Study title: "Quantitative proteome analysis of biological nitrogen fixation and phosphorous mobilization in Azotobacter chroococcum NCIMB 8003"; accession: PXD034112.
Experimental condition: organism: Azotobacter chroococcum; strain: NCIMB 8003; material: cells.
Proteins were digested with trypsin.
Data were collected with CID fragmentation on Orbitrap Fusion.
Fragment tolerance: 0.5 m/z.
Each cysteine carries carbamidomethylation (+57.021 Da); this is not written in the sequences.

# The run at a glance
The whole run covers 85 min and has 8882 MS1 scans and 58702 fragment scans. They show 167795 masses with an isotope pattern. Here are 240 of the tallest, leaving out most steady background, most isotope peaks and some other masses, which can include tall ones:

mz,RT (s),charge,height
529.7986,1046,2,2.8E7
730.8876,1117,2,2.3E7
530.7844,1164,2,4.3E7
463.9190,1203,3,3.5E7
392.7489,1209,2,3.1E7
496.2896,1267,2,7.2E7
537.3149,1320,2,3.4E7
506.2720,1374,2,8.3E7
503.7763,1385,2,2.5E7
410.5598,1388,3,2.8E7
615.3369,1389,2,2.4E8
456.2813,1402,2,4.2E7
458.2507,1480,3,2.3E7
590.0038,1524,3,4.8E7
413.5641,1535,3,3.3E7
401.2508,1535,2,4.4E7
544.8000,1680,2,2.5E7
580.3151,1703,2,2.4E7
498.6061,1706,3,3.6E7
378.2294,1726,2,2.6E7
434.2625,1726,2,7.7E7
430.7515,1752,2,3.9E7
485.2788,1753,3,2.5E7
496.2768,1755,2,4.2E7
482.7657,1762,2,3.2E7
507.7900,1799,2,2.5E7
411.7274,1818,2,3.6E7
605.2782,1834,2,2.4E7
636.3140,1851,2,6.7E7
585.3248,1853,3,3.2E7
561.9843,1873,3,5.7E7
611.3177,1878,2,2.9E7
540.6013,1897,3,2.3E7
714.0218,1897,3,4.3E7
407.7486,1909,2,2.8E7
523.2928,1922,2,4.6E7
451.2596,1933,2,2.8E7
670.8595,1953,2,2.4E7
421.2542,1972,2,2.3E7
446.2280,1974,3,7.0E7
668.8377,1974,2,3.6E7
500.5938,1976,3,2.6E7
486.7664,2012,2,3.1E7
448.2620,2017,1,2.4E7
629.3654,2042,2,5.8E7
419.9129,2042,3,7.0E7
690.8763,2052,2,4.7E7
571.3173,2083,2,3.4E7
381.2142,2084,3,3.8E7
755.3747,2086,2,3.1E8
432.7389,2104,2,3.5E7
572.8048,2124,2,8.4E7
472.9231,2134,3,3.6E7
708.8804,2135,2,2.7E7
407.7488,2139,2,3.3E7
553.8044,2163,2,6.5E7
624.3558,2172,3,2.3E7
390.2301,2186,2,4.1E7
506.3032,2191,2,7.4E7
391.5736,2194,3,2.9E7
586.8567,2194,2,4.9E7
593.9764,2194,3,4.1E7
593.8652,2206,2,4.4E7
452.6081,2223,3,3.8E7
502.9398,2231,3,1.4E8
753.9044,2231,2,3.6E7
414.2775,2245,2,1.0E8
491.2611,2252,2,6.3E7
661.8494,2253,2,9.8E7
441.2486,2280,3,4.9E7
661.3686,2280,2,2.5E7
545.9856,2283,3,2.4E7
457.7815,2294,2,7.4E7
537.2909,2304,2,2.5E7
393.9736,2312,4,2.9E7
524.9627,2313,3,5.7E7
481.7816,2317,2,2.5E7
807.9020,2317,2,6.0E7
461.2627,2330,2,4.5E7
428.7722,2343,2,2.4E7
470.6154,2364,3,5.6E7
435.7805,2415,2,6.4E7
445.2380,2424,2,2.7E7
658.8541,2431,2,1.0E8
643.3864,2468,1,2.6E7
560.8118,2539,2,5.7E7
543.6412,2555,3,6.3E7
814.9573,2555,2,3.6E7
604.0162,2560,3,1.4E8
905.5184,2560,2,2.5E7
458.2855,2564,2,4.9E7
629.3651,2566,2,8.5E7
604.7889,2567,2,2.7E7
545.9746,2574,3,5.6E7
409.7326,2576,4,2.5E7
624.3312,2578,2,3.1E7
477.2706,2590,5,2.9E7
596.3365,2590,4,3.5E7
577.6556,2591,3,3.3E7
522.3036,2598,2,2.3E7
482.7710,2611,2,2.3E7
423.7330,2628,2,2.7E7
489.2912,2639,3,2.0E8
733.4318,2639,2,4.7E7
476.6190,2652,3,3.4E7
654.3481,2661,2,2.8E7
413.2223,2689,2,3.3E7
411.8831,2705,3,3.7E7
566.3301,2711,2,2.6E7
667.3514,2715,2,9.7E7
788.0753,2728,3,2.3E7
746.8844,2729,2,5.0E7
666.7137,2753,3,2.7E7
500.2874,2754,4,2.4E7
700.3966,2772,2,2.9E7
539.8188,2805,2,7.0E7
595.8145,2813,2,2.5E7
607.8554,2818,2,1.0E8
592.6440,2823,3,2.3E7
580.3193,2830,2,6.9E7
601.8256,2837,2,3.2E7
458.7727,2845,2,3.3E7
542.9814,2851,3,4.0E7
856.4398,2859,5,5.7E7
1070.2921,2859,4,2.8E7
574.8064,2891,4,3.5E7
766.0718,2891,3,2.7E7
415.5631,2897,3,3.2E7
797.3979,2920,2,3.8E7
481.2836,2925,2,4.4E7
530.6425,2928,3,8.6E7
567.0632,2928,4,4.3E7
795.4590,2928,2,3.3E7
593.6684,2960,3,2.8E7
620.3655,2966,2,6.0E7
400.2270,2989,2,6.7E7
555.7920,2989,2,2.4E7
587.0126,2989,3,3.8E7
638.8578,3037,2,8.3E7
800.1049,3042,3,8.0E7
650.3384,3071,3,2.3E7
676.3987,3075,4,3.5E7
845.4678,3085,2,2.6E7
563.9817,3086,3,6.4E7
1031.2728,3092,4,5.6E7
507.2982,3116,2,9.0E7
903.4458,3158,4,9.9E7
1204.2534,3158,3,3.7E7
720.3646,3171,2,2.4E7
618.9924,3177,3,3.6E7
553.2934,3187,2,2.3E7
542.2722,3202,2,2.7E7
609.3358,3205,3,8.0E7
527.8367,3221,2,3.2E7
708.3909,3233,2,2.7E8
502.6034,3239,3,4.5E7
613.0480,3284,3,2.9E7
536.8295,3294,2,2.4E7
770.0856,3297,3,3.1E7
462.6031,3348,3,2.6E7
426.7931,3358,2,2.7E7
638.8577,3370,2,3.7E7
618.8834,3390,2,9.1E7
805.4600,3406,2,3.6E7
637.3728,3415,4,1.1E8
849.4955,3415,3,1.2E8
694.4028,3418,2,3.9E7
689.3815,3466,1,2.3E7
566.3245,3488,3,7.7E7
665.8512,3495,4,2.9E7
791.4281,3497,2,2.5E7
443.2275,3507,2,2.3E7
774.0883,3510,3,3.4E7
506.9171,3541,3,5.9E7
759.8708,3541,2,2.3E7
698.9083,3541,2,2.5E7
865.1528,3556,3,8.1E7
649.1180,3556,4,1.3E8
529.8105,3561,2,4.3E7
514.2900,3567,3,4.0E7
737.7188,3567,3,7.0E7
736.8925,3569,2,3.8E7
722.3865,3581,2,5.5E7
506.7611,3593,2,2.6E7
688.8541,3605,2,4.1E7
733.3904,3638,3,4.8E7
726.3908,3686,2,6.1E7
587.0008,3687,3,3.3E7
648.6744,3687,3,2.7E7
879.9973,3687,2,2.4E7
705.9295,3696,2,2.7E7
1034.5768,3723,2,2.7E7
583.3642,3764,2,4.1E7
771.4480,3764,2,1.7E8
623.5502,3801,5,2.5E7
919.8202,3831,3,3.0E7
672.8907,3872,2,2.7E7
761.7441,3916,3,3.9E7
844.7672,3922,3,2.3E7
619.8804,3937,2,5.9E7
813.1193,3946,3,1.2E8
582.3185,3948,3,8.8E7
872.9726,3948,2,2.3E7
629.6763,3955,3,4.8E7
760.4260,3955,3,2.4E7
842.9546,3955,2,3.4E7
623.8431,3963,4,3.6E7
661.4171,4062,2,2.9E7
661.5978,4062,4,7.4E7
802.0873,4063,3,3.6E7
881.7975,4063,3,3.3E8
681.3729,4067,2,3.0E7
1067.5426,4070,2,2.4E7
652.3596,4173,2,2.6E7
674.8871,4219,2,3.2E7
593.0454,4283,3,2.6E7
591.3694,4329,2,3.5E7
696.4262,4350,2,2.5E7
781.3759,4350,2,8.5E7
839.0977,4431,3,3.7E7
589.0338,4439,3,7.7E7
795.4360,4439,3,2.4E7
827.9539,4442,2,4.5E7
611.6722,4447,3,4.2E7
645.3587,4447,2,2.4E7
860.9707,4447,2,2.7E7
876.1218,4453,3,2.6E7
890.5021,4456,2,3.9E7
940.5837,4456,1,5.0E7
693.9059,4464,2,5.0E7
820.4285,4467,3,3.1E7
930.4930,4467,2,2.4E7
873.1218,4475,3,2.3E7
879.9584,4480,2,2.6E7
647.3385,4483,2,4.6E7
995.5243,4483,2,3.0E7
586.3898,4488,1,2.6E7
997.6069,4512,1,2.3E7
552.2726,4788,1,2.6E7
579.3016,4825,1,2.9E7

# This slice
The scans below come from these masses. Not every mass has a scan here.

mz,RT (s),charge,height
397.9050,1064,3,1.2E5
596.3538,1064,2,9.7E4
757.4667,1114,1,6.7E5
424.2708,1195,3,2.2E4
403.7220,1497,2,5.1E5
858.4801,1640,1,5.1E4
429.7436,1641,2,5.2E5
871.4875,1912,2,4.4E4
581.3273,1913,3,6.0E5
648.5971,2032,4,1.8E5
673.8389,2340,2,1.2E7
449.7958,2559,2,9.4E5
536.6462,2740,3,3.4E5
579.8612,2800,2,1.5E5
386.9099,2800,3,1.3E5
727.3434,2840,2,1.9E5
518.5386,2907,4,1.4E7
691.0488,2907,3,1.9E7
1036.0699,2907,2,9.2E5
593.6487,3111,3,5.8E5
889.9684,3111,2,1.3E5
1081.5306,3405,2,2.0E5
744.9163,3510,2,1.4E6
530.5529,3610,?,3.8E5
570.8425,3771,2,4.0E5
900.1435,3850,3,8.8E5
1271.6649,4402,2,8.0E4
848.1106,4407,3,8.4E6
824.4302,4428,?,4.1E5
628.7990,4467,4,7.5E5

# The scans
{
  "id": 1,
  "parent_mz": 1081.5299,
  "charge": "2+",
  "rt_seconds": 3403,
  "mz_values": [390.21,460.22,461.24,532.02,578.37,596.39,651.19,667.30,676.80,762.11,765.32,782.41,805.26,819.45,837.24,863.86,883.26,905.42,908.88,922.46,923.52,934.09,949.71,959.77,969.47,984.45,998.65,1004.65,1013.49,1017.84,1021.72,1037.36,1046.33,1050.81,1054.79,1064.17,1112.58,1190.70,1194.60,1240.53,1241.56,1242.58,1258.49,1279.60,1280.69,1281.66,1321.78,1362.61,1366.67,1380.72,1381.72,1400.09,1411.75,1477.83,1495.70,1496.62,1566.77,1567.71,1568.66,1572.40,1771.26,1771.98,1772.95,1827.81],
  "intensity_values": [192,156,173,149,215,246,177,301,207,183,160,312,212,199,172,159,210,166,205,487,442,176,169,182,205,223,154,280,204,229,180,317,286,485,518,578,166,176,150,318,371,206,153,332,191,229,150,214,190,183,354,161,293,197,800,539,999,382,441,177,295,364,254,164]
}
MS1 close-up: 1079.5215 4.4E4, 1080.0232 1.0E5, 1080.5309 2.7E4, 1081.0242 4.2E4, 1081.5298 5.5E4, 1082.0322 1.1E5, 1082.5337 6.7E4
Peptide: SGTLTYEAVKQTTDAGFGQST (confident)
Labelled peaks: b15 at 1566.77 | b14 at 1495.70 | b14 iso1 at 1496.62 | b9 at 922.46 | b15 iso1 at 1567.71 | b12 at 1279.60 | y12 at 1240.53 | y8 at 782.41 | y7 at 667.30 | y6 at 596.39 | y10 at 984.45 | b13-H2O at 1362.61 | b8-H2O at 805.26 | y9 at 883.26 | b14-H2O at 1477.83 | b12 iso1 at 1280.69 | b13 at 1380.72 | y11 at 1112.58 | b18 at 1827.81 | y8-NH3 at 765.32 | b5 at 460.22

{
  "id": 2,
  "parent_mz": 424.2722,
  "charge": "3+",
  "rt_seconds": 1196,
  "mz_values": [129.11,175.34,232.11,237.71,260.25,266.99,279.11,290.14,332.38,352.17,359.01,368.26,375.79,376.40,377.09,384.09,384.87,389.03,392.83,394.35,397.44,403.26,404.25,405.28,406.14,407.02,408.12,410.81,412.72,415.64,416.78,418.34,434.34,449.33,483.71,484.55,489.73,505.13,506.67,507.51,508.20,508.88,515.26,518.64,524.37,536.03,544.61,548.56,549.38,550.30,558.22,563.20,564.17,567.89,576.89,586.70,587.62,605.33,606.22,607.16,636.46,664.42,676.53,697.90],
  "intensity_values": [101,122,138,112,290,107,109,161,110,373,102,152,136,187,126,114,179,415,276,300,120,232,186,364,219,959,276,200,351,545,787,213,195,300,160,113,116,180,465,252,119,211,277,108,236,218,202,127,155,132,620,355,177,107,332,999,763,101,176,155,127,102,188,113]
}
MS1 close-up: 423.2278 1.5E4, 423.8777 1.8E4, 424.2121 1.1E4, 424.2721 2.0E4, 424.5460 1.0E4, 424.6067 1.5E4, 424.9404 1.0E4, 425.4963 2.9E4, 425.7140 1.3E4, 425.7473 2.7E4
Peptide: unknown

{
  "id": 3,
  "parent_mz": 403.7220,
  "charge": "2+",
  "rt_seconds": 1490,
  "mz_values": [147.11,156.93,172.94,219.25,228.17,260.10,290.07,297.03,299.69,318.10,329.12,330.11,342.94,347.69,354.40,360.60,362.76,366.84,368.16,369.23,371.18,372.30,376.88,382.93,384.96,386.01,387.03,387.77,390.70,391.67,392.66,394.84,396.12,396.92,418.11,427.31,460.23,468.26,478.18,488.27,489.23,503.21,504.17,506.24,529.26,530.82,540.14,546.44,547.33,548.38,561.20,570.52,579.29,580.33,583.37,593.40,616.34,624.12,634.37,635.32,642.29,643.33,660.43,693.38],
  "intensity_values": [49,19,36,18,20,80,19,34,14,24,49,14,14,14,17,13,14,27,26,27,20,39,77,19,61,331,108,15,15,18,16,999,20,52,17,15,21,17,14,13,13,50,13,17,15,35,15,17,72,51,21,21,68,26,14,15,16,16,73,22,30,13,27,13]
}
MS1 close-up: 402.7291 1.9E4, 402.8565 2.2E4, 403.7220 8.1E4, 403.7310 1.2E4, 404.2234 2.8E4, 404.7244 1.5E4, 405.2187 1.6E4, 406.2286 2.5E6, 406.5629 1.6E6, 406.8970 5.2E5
Peptide: DGSSTVLK (tentative)
Labelled peaks: precursor-H2O++ at 394.84 | b3 or y2 at 260.10 | y6 at 634.37 | y1 at 147.11 | b4-H2O at 329.12 | b2 at 172.94 | b7-H2O at 642.29 | b7 at 660.43 | y6 iso1 at 635.32 | y4 at 460.23 | b7-H2O iso1 at 643.33

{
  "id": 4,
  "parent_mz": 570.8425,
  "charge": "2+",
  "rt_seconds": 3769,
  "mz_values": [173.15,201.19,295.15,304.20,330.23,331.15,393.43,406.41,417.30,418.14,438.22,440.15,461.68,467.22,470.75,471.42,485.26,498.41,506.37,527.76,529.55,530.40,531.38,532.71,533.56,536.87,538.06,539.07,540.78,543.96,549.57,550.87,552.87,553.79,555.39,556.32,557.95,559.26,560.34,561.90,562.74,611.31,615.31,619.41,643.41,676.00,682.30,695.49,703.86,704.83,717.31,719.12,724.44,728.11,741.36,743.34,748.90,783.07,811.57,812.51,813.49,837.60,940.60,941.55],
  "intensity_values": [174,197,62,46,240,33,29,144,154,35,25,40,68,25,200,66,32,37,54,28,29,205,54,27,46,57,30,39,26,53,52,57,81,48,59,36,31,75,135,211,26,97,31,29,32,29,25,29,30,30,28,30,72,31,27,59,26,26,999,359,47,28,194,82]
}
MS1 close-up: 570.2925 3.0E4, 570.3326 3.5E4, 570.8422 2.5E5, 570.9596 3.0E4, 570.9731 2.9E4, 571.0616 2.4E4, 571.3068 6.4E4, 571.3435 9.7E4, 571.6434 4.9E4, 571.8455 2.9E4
Peptide: SLEPALLLER (fairly confident); SLEPAILLER (doubtful)
The I/L forms fit the peaks equally well.
Labelled peaks under the best match: y7 at 811.57 | y7 iso1 at 812.51 | b3 at 330.23 | precursor-H2O++ at 561.90 | y4 at 530.40 | y8++ at 470.75 | b2 at 201.19 | y8 at 940.60 | a2 at 173.15 | y3 at 417.30 | y7++ at 406.41 | b6 at 611.31 | y8 iso1 at 941.55 | b7 at 724.44 | y4 iso1 at 531.38 | y2 at 304.20 | b5 at 498.41 | y3 iso1 at 418.14 | y5 at 643.41 | b8 at 837.60

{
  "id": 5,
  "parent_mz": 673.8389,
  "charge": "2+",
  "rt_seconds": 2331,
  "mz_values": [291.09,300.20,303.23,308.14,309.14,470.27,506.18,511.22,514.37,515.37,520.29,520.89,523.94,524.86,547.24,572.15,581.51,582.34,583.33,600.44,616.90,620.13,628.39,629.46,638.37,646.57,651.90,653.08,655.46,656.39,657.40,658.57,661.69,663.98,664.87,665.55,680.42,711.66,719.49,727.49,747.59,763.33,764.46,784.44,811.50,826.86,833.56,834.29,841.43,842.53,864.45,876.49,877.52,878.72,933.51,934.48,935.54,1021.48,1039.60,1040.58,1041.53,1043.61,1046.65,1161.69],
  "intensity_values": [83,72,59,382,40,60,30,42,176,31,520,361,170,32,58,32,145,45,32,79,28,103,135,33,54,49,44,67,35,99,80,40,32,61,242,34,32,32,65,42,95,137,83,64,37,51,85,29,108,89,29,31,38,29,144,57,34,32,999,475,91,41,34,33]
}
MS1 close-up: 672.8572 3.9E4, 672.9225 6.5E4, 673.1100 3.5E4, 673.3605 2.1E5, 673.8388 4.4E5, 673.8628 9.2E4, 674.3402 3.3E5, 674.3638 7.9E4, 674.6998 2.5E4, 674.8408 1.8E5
Peptide: FCPTGGVNPGNVK (confident)
Labelled peaks: y11 at 1039.60 | y11++ at 520.29 | y11 iso1 at 1040.58 | b2 at 308.14 | precursor-H2O++ at 664.87 | y5 at 514.37 | y6 at 628.39 | y9 at 841.43 | b8 at 833.56 | b2-NH3 at 291.09 | y12++ at 600.44 | b7 at 719.49 | y8 at 784.44 | y7 at 727.49 | y6 iso1 at 629.46 | y5 iso1 at 515.37 | b4 at 506.18

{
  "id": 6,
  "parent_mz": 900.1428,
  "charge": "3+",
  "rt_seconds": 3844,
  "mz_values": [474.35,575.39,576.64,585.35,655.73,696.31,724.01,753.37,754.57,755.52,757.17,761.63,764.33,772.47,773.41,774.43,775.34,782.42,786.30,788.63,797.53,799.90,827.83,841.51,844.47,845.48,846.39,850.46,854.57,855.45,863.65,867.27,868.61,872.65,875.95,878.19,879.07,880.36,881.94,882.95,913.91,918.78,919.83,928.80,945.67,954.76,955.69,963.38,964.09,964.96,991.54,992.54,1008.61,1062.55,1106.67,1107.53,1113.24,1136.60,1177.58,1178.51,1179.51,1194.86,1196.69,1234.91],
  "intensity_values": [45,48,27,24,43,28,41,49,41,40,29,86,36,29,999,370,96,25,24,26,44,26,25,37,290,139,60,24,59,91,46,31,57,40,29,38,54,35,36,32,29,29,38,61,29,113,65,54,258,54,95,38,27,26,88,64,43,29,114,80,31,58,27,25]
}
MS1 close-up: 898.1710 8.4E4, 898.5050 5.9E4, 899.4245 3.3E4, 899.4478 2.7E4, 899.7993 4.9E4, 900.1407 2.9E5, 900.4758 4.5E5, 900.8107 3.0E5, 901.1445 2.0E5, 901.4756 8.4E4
Peptide: GGATVKPVEAGNIDLVADFAPTTGQGGR (fairly confident)
Labelled peaks: y8 at 773.41 | y8 iso1 at 774.43 | y9 at 844.47 | y9 iso1 at 845.48 | y12 at 1177.58 | b20-H2O++ at 954.76 | y10 at 991.54 | y11 at 1106.67 | b16++ at 761.63 | y12 iso1 at 1178.51 | y11 iso1 at 1107.53 | b18++ at 854.57 | y6 at 575.39 | y5 at 474.35 | b23++ at 1113.24 | y10 iso1 at 992.54 | b22++ at 1062.55

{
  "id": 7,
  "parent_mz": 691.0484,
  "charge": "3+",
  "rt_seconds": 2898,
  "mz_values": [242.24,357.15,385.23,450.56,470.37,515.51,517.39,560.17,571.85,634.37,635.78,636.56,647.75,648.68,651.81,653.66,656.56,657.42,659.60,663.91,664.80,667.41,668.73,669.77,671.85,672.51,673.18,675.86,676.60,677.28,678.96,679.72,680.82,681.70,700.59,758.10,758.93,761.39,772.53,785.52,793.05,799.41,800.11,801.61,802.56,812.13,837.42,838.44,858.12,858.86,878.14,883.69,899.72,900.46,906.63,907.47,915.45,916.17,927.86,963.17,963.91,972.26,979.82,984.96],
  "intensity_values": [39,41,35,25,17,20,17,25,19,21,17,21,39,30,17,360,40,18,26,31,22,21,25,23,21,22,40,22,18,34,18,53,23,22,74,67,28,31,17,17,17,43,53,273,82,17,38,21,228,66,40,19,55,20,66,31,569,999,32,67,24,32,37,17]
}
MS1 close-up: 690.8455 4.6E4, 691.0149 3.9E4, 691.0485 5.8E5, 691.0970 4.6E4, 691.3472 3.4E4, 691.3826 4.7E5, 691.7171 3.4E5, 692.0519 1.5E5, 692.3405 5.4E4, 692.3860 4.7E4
Peptide: IKDLSDEQIEQLRGEVAK (confident)
Labelled peaks: y16++ at 915.45 | y17+++ at 653.66 | y14++ or b7 at 801.61 | y15++ at 858.12 | y12++ at 700.59 | y13++ at 758.10 | b17++ at 963.17 | b3 at 357.15 | b15++ at 878.14 | b2 at 242.24 | b6 at 672.51

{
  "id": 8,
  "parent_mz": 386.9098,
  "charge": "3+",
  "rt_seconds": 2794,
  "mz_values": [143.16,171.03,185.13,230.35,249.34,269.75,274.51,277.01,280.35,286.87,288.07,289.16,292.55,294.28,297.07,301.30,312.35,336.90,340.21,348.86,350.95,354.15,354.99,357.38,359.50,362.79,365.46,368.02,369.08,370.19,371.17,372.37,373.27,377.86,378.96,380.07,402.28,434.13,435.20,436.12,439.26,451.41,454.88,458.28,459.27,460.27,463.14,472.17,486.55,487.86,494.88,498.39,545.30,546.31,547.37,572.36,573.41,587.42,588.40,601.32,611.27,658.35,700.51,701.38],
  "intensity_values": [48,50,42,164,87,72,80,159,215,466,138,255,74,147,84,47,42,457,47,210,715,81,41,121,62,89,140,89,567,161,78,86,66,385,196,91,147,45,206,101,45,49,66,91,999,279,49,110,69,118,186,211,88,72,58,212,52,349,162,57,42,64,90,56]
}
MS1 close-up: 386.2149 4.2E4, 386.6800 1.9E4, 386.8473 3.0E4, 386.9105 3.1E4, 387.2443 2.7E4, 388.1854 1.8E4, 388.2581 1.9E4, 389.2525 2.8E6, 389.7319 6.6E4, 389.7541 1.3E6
Peptide: YKVPVLGINR (confident)
Labelled peaks: y4 at 459.27 | b6++ at 350.95 | y5++ at 286.87 | b5 at 587.42 | y4 iso1 at 460.27 | y2 at 289.16 | y5 at 572.36 | y9++ at 498.39 | y4++ at 230.35 | b5 iso1 at 588.40 | y3 at 402.28 | b5++ at 294.28 | b6 at 700.51 | y5 iso1 at 573.41

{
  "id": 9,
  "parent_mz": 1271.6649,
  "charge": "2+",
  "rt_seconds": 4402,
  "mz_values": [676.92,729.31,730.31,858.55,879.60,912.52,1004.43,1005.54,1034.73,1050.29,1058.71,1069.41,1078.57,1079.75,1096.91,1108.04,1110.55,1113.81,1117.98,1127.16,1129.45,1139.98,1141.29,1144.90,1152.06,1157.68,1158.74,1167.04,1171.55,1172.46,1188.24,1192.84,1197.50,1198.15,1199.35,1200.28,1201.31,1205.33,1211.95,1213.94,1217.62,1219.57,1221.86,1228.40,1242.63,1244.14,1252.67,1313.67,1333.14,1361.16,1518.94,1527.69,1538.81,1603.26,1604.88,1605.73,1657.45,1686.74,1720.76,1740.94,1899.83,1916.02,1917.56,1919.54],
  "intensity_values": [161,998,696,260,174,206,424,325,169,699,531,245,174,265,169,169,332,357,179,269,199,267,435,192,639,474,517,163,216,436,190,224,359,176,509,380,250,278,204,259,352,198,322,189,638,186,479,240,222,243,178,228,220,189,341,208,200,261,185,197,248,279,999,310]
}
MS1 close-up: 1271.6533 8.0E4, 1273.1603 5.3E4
Peptide: AALGDQAPVDSWDLVFKPENIEK (fairly confident)
Labelled peaks: y6 at 729.31 | y8 at 1004.43 | y13 at 1604.88 | y8 iso1 at 1005.54 | y16 at 1916.02 | y11-H2O at 1313.67 | b15 at 1538.81 | y13 iso1 at 1605.73

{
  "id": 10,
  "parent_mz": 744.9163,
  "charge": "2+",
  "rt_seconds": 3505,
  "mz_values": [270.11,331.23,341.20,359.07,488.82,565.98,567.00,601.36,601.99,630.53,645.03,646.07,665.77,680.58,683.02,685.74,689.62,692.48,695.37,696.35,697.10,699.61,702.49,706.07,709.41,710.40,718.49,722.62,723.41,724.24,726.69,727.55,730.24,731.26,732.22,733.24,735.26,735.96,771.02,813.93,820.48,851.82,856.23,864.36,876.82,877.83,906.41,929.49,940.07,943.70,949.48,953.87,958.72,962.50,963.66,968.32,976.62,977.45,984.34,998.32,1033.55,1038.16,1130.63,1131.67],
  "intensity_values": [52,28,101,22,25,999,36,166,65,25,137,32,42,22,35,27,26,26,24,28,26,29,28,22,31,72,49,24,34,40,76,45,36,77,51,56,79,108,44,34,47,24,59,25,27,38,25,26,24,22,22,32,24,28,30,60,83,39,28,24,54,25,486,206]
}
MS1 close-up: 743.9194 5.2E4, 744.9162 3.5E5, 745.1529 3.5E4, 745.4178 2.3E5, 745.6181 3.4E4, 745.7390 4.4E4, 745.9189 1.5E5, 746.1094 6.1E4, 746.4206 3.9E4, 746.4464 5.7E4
Peptide: SISAPGPGNYLTLAK (fairly confident)
Labelled peaks: y11++ at 565.98 | y11 at 1130.63 | y11 iso1 at 1131.67 | y12++ at 601.36 | y13++ at 645.03 | precursor-H2O++ at 735.96 | b4-H2O at 341.20 | y9 at 976.62 | y10 at 1033.55 | b3-H2O at 270.11 | y9 iso1 at 977.45 | b4 at 359.07

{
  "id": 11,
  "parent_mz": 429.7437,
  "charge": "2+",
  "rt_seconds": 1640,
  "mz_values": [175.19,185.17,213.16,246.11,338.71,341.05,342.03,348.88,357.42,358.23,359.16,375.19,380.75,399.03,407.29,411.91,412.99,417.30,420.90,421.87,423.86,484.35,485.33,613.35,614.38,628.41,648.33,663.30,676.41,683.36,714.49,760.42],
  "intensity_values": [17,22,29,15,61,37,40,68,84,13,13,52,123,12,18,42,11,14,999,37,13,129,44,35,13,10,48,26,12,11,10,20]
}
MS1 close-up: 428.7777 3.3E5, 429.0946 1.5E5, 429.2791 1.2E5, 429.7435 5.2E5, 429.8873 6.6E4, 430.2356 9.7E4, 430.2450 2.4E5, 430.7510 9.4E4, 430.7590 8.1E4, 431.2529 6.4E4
Peptide: SGTEPLVR (confident)
Labelled peaks: precursor-H2O++ at 420.90 | y4 at 484.35 | y6-H2O++ at 348.88 | b4 at 375.19 | y4 iso1 at 485.33 | y5 at 613.35 | y1 at 175.19 | y5 iso1 at 614.38

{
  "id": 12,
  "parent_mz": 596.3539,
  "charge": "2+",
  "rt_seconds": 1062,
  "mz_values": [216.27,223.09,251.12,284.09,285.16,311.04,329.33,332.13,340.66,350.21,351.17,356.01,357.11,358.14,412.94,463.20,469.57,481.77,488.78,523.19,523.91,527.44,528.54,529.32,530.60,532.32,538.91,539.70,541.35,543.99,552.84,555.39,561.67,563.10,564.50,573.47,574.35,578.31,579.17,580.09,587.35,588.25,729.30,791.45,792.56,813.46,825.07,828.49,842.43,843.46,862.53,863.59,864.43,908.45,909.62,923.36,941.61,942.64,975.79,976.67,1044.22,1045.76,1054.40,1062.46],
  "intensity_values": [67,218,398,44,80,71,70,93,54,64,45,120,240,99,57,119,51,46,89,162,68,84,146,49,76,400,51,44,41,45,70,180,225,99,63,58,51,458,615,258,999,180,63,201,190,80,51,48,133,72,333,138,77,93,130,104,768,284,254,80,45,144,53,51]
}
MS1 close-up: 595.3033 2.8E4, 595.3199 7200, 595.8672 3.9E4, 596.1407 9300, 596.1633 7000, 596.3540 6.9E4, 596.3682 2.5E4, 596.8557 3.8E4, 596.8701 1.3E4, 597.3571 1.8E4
Peptide: HIVTSKIEHK (confident)
Labelled peaks: precursor-H2O++ at 587.35 | y8 at 941.61 | b2 at 251.12 | y8 iso1 at 942.64 | a2 at 223.09 | b9 at 1045.76 | y7 at 842.43 | b8 at 908.45 | b3-H2O at 332.13 | y7 iso1 at 843.46 | b3 at 350.21 | y2 at 284.09

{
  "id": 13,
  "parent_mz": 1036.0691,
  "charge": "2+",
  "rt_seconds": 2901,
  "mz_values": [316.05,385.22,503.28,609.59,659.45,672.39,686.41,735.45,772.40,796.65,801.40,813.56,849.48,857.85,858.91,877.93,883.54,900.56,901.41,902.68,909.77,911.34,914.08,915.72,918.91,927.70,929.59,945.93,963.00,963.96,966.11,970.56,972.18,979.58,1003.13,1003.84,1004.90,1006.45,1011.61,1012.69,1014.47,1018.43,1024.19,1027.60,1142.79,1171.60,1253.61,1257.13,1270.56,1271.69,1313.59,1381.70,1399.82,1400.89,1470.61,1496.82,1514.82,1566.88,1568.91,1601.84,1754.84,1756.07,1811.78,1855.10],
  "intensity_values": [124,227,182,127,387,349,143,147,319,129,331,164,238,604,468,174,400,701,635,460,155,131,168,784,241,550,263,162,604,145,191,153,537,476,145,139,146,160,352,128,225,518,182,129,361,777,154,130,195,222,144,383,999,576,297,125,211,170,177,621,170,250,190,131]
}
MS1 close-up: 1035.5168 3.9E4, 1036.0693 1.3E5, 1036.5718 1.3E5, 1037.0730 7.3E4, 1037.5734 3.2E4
The same neutral mass as scan 7, at another charge and at about the same time. Shared peaks include that scan's b6, b17++, y15++ and y16++.
Peptide: IKDLSDEQIEQLRGEVAK (confident)
Labelled peaks: y12 at 1399.82 | y16++ at 915.72 | b10 at 1171.60 | y8 at 900.56 | y14 at 1601.84 | y15++ at 857.85 | b17++ at 963.00 | y12 iso1 at 1400.89 | b16++ at 927.70 | y17++ at 979.58 | y8-NH3 at 883.54 | y6 at 659.45 | y10 at 1142.79 | b6 at 672.39 | b7 at 801.40 | y7 at 772.40 | b8 at 929.59 | a11 at 1271.69 | y13 at 1514.82 | y5 at 503.28 | b13 at 1568.91 | b15 at 1754.84 | b14++ at 813.56 | y17-H2O++ at 970.56 | b8-H2O at 911.34 | y13-H2O at 1496.82

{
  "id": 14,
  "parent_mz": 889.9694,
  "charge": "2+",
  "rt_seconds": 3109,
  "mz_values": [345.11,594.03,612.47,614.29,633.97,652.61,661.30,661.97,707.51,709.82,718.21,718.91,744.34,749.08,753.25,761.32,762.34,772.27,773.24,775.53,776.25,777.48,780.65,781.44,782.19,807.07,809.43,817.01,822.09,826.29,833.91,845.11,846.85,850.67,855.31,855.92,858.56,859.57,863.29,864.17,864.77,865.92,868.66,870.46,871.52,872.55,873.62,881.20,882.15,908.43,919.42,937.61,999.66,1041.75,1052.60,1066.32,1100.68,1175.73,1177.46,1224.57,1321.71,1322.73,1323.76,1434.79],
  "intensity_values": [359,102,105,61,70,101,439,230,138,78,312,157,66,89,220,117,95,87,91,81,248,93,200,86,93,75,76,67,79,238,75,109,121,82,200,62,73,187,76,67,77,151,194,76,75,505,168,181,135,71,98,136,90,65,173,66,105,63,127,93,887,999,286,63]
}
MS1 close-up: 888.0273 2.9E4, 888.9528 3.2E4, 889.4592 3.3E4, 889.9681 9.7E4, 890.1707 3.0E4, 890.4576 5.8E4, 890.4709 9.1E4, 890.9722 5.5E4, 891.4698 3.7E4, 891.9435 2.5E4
Peptide: SWALPASETEYRAGLK (confident)
Labelled peaks: y12 at 1321.71 | y12++ at 661.30 | b3 at 345.11 | y13++ at 718.21 | precursor-H2O++ at 881.20 | y6 at 707.51 | y8 at 937.61 | y11 at 1224.57 | b15++ at 817.01

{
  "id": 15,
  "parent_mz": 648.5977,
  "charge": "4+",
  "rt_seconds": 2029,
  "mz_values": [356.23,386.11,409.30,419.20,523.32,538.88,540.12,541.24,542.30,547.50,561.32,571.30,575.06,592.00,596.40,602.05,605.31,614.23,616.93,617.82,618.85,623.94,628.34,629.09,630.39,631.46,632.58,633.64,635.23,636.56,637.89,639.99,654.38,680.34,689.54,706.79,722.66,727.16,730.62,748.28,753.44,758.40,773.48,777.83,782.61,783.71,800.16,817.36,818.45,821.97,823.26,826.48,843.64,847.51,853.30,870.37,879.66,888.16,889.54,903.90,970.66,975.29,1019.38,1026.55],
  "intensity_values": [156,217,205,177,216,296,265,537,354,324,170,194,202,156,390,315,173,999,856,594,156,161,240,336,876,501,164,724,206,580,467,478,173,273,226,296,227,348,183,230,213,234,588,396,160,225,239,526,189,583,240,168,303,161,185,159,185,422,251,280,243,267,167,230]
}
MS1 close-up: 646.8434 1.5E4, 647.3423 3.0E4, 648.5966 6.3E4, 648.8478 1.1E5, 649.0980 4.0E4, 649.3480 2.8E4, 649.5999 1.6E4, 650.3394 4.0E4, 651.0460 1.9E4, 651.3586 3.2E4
Peptide: KVQVSE(me)TTSLKQGDTSAYIHEQK (tentative); KVQVSETTSLKQGD(me)TSAYIHEQK (doubtful); KVQVSETTSLK(me)QGDTSAYIHEQK (doubtful)
The doubt is over which residue is modified.
Labelled peaks under the best match: y22+++ at 821.97 | y17+++ at 636.56 | y4 at 541.24 | y6 at 817.36 | b17++ at 888.16 | y10++ at 596.40 | y9++ at 538.88 | y16++ at 903.90 | y8 at 975.29 | b14++ or a7 at 758.40 | y6++ at 409.30 | y6 iso1 at 818.45 | y5 at 654.38 | y7-H2O or b8-NH3 at 870.37 | b3 at 356.23

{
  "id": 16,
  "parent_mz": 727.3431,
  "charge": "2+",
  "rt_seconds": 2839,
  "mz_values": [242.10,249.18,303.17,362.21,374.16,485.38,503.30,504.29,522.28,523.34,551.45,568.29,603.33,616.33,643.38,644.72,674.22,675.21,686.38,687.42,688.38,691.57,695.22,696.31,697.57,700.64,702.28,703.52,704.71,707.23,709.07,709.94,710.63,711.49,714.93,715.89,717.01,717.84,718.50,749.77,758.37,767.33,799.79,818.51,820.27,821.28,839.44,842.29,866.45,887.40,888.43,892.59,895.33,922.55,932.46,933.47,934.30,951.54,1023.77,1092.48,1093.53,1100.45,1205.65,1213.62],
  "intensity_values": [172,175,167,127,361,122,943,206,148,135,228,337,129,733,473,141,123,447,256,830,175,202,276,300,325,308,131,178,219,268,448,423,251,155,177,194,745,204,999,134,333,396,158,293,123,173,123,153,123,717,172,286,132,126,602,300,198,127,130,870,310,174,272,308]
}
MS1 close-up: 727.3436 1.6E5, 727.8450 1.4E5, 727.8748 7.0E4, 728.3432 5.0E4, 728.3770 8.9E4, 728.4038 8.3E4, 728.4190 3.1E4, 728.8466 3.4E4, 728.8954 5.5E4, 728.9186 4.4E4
Peptide: M(ox)TLCNMAIEAGAR (confident)
Labelled peaks: precursor-H2O++ at 718.50 | y5 at 503.30 | y10 at 1092.48 | y7 at 687.42 | y6 at 616.33 | y9 at 932.46 | b6 at 767.33 | y4 at 374.16 | y10 iso1 at 1093.53 | y9 iso1 at 933.47 | y8 at 818.51 | y11 at 1205.65 | b2 at 249.18 | y7 iso1 at 688.38 | b7-NH3 at 821.28 | y3 at 303.17 | b4 at 522.28 | y11++ at 603.33 | b3 at 362.21 | b8 at 951.54 | b7-H2O at 820.27

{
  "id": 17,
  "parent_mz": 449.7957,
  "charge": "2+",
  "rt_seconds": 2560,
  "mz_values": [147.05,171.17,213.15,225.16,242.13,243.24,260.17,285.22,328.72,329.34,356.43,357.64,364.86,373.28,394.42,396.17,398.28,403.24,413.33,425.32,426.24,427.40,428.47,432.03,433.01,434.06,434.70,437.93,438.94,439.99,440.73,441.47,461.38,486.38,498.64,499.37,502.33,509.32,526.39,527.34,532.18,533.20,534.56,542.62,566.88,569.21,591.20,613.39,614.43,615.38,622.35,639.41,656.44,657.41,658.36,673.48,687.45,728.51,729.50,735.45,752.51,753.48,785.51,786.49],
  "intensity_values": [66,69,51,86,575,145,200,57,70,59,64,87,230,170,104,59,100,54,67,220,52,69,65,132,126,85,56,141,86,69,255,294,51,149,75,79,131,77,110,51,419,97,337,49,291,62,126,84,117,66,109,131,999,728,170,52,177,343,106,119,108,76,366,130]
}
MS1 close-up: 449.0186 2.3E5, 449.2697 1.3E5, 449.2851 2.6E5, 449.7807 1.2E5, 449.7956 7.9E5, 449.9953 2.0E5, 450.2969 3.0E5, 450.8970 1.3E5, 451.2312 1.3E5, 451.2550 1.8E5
Peptide: LGNQILLK (confident)
Labelled peaks: y2-H2O at 242.13 | y7 at 785.51 | y6 at 728.51 | precursor-H2O++ at 440.73 | y6++ at 364.86 | y2 at 260.17 | y3 at 373.28 | y4 at 486.38 | b6 at 639.41 | y7 iso1 at 786.49 | b7-NH3 at 735.45 | y5 at 614.43 | b5 at 526.39 | b6-NH3 at 622.35 | b7 at 752.51 | y6 iso1 at 729.50 | b5-NH3 at 509.32 | b2 at 171.17 | b4 at 413.33 | y1 at 147.05 | b4-NH3 at 396.17 | b3 at 285.22 | b5 iso1 at 527.34

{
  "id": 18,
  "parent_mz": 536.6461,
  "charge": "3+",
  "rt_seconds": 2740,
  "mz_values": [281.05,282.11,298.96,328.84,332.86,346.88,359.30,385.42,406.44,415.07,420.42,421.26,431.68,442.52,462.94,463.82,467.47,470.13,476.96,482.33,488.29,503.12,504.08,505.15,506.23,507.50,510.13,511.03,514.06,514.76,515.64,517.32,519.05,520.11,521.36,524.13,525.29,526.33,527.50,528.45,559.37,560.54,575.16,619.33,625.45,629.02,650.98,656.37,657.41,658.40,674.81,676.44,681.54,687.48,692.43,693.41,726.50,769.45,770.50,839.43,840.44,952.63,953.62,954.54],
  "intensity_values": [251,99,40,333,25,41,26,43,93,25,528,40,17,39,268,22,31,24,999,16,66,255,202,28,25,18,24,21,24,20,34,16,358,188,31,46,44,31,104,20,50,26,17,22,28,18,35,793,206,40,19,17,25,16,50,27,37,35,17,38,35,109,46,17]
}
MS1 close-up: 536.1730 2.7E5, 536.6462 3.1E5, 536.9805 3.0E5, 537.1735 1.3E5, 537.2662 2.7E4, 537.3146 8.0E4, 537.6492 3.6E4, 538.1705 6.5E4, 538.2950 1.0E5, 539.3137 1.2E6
Peptide: GVLREHFIPAEIAR (confident)
Labelled peaks: b8++ at 476.96 | y6 at 656.37 | b7++ at 420.42 | y6++ at 328.84 | y6 iso1 at 657.41 | b8 at 952.63 | y9++ at 527.50 | y4 at 488.29 | b6 at 692.43 | y5 at 559.37 | b8 iso1 at 953.62 | y7++ at 385.42 | b7 at 839.43 | y12++ at 726.50 | y7 at 769.45 | b11++ at 625.45 | b6 iso1 at 693.41 | y3 at 359.30 | y7 iso1 at 770.50

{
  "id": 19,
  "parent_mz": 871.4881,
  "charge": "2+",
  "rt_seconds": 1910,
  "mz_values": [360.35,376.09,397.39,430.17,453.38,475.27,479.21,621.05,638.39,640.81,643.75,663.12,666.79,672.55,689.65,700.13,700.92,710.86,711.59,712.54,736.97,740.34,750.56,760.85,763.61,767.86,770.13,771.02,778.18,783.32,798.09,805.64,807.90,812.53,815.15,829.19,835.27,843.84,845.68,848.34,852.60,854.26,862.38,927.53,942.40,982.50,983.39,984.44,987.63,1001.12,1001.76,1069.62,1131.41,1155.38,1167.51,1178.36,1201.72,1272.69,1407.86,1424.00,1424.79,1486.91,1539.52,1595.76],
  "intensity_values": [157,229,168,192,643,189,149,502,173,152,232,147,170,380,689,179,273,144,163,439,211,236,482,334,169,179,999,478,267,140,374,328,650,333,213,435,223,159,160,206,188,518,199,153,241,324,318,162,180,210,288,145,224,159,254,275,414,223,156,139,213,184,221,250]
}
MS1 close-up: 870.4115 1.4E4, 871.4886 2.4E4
Peptide: KAGNVAAEGAIALKEDGK (confident)
Labelled peaks: b16++ at 770.13 | y6 at 689.65 | y17++ at 807.90 | b5-NH3 at 453.38 | b15++ at 712.54 | y12 at 1201.72 | b11 at 982.50 | y10 at 1001.76 | b17 at 1595.76 | y13 at 1272.69 | precursor-H2O++ at 862.38 | y4-H2O at 430.17 | b10-NH3 at 852.60 | y9-NH3 at 927.53 | b15 at 1424.00

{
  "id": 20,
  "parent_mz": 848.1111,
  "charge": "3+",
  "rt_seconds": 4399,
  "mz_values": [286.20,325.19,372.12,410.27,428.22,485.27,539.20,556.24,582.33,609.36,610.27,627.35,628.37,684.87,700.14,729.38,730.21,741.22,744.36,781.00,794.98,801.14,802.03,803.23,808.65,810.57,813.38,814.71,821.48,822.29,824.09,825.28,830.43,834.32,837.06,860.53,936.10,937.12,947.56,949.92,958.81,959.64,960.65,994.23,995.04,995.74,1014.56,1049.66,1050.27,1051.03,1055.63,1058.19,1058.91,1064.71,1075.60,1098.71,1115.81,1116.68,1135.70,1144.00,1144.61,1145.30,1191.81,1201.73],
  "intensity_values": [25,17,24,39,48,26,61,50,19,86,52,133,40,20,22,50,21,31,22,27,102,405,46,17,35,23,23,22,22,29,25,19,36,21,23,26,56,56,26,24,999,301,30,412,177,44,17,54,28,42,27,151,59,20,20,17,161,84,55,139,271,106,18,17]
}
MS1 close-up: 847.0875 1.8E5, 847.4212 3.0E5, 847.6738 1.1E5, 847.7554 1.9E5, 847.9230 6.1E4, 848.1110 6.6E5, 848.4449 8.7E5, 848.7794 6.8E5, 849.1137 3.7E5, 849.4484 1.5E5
Peptide: AALGDQAPVDSWDLVFKPENIEK (fairly confident)
Labelled peaks: y16++ at 958.81 | y17++ at 994.23 | y21+++ at 801.14 | y19++ at 1115.81 | y18++ at 1058.19 | y20++ at 1144.00 | b7 at 627.35 | b6 at 556.24 | y6 at 729.38 | b5 at 428.22 | b7 iso1 at 628.37 | b5-H2O at 410.27 | y14++ at 860.53 | y4-H2O at 485.27 | y6 iso1 at 730.21

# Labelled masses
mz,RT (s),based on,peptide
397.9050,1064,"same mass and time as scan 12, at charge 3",HIVTSKIEHK
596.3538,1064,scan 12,HIVTSKIEHK
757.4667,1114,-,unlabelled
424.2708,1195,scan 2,unlabelled
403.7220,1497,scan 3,DGSSTVLK (uncertain)
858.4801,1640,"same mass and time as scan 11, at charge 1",SGTEPLVR
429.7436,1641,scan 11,SGTEPLVR
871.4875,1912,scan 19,KAGNVAAEGAIALKEDGK
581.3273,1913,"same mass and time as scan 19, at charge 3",KAGNVAAEGAIALKEDGK
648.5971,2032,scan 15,KVQVSE(me)TTSLKQGDTSAYIHEQK (only a guess)
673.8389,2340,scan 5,FCPTGGVNPGNVK
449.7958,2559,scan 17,LGNQILLK
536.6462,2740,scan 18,GVLREHFIPAEIAR
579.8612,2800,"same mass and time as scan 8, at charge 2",YKVPVLGINR
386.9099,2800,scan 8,YKVPVLGINR
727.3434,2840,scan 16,M(ox)TLCNMAIEAGAR
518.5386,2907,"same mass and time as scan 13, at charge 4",IKDLSDEQIEQLRGEVAK
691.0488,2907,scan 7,IKDLSDEQIEQLRGEVAK
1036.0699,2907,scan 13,IKDLSDEQIEQLRGEVAK
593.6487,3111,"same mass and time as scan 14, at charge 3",SWALPASETEYRAGLK
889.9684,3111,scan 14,SWALPASETEYRAGLK
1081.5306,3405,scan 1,SGTLTYEAVKQTTDAGFGQST
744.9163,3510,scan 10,SISAPGPGNYLTLAK
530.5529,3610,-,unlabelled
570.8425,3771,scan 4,SLEPALLLER
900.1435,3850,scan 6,GGATVKPVEAGNIDLVADFAPTTGQGGR
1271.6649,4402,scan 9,AALGDQAPVDSWDLVFKPENIEK
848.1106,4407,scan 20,AALGDQAPVDSWDLVFKPENIEK
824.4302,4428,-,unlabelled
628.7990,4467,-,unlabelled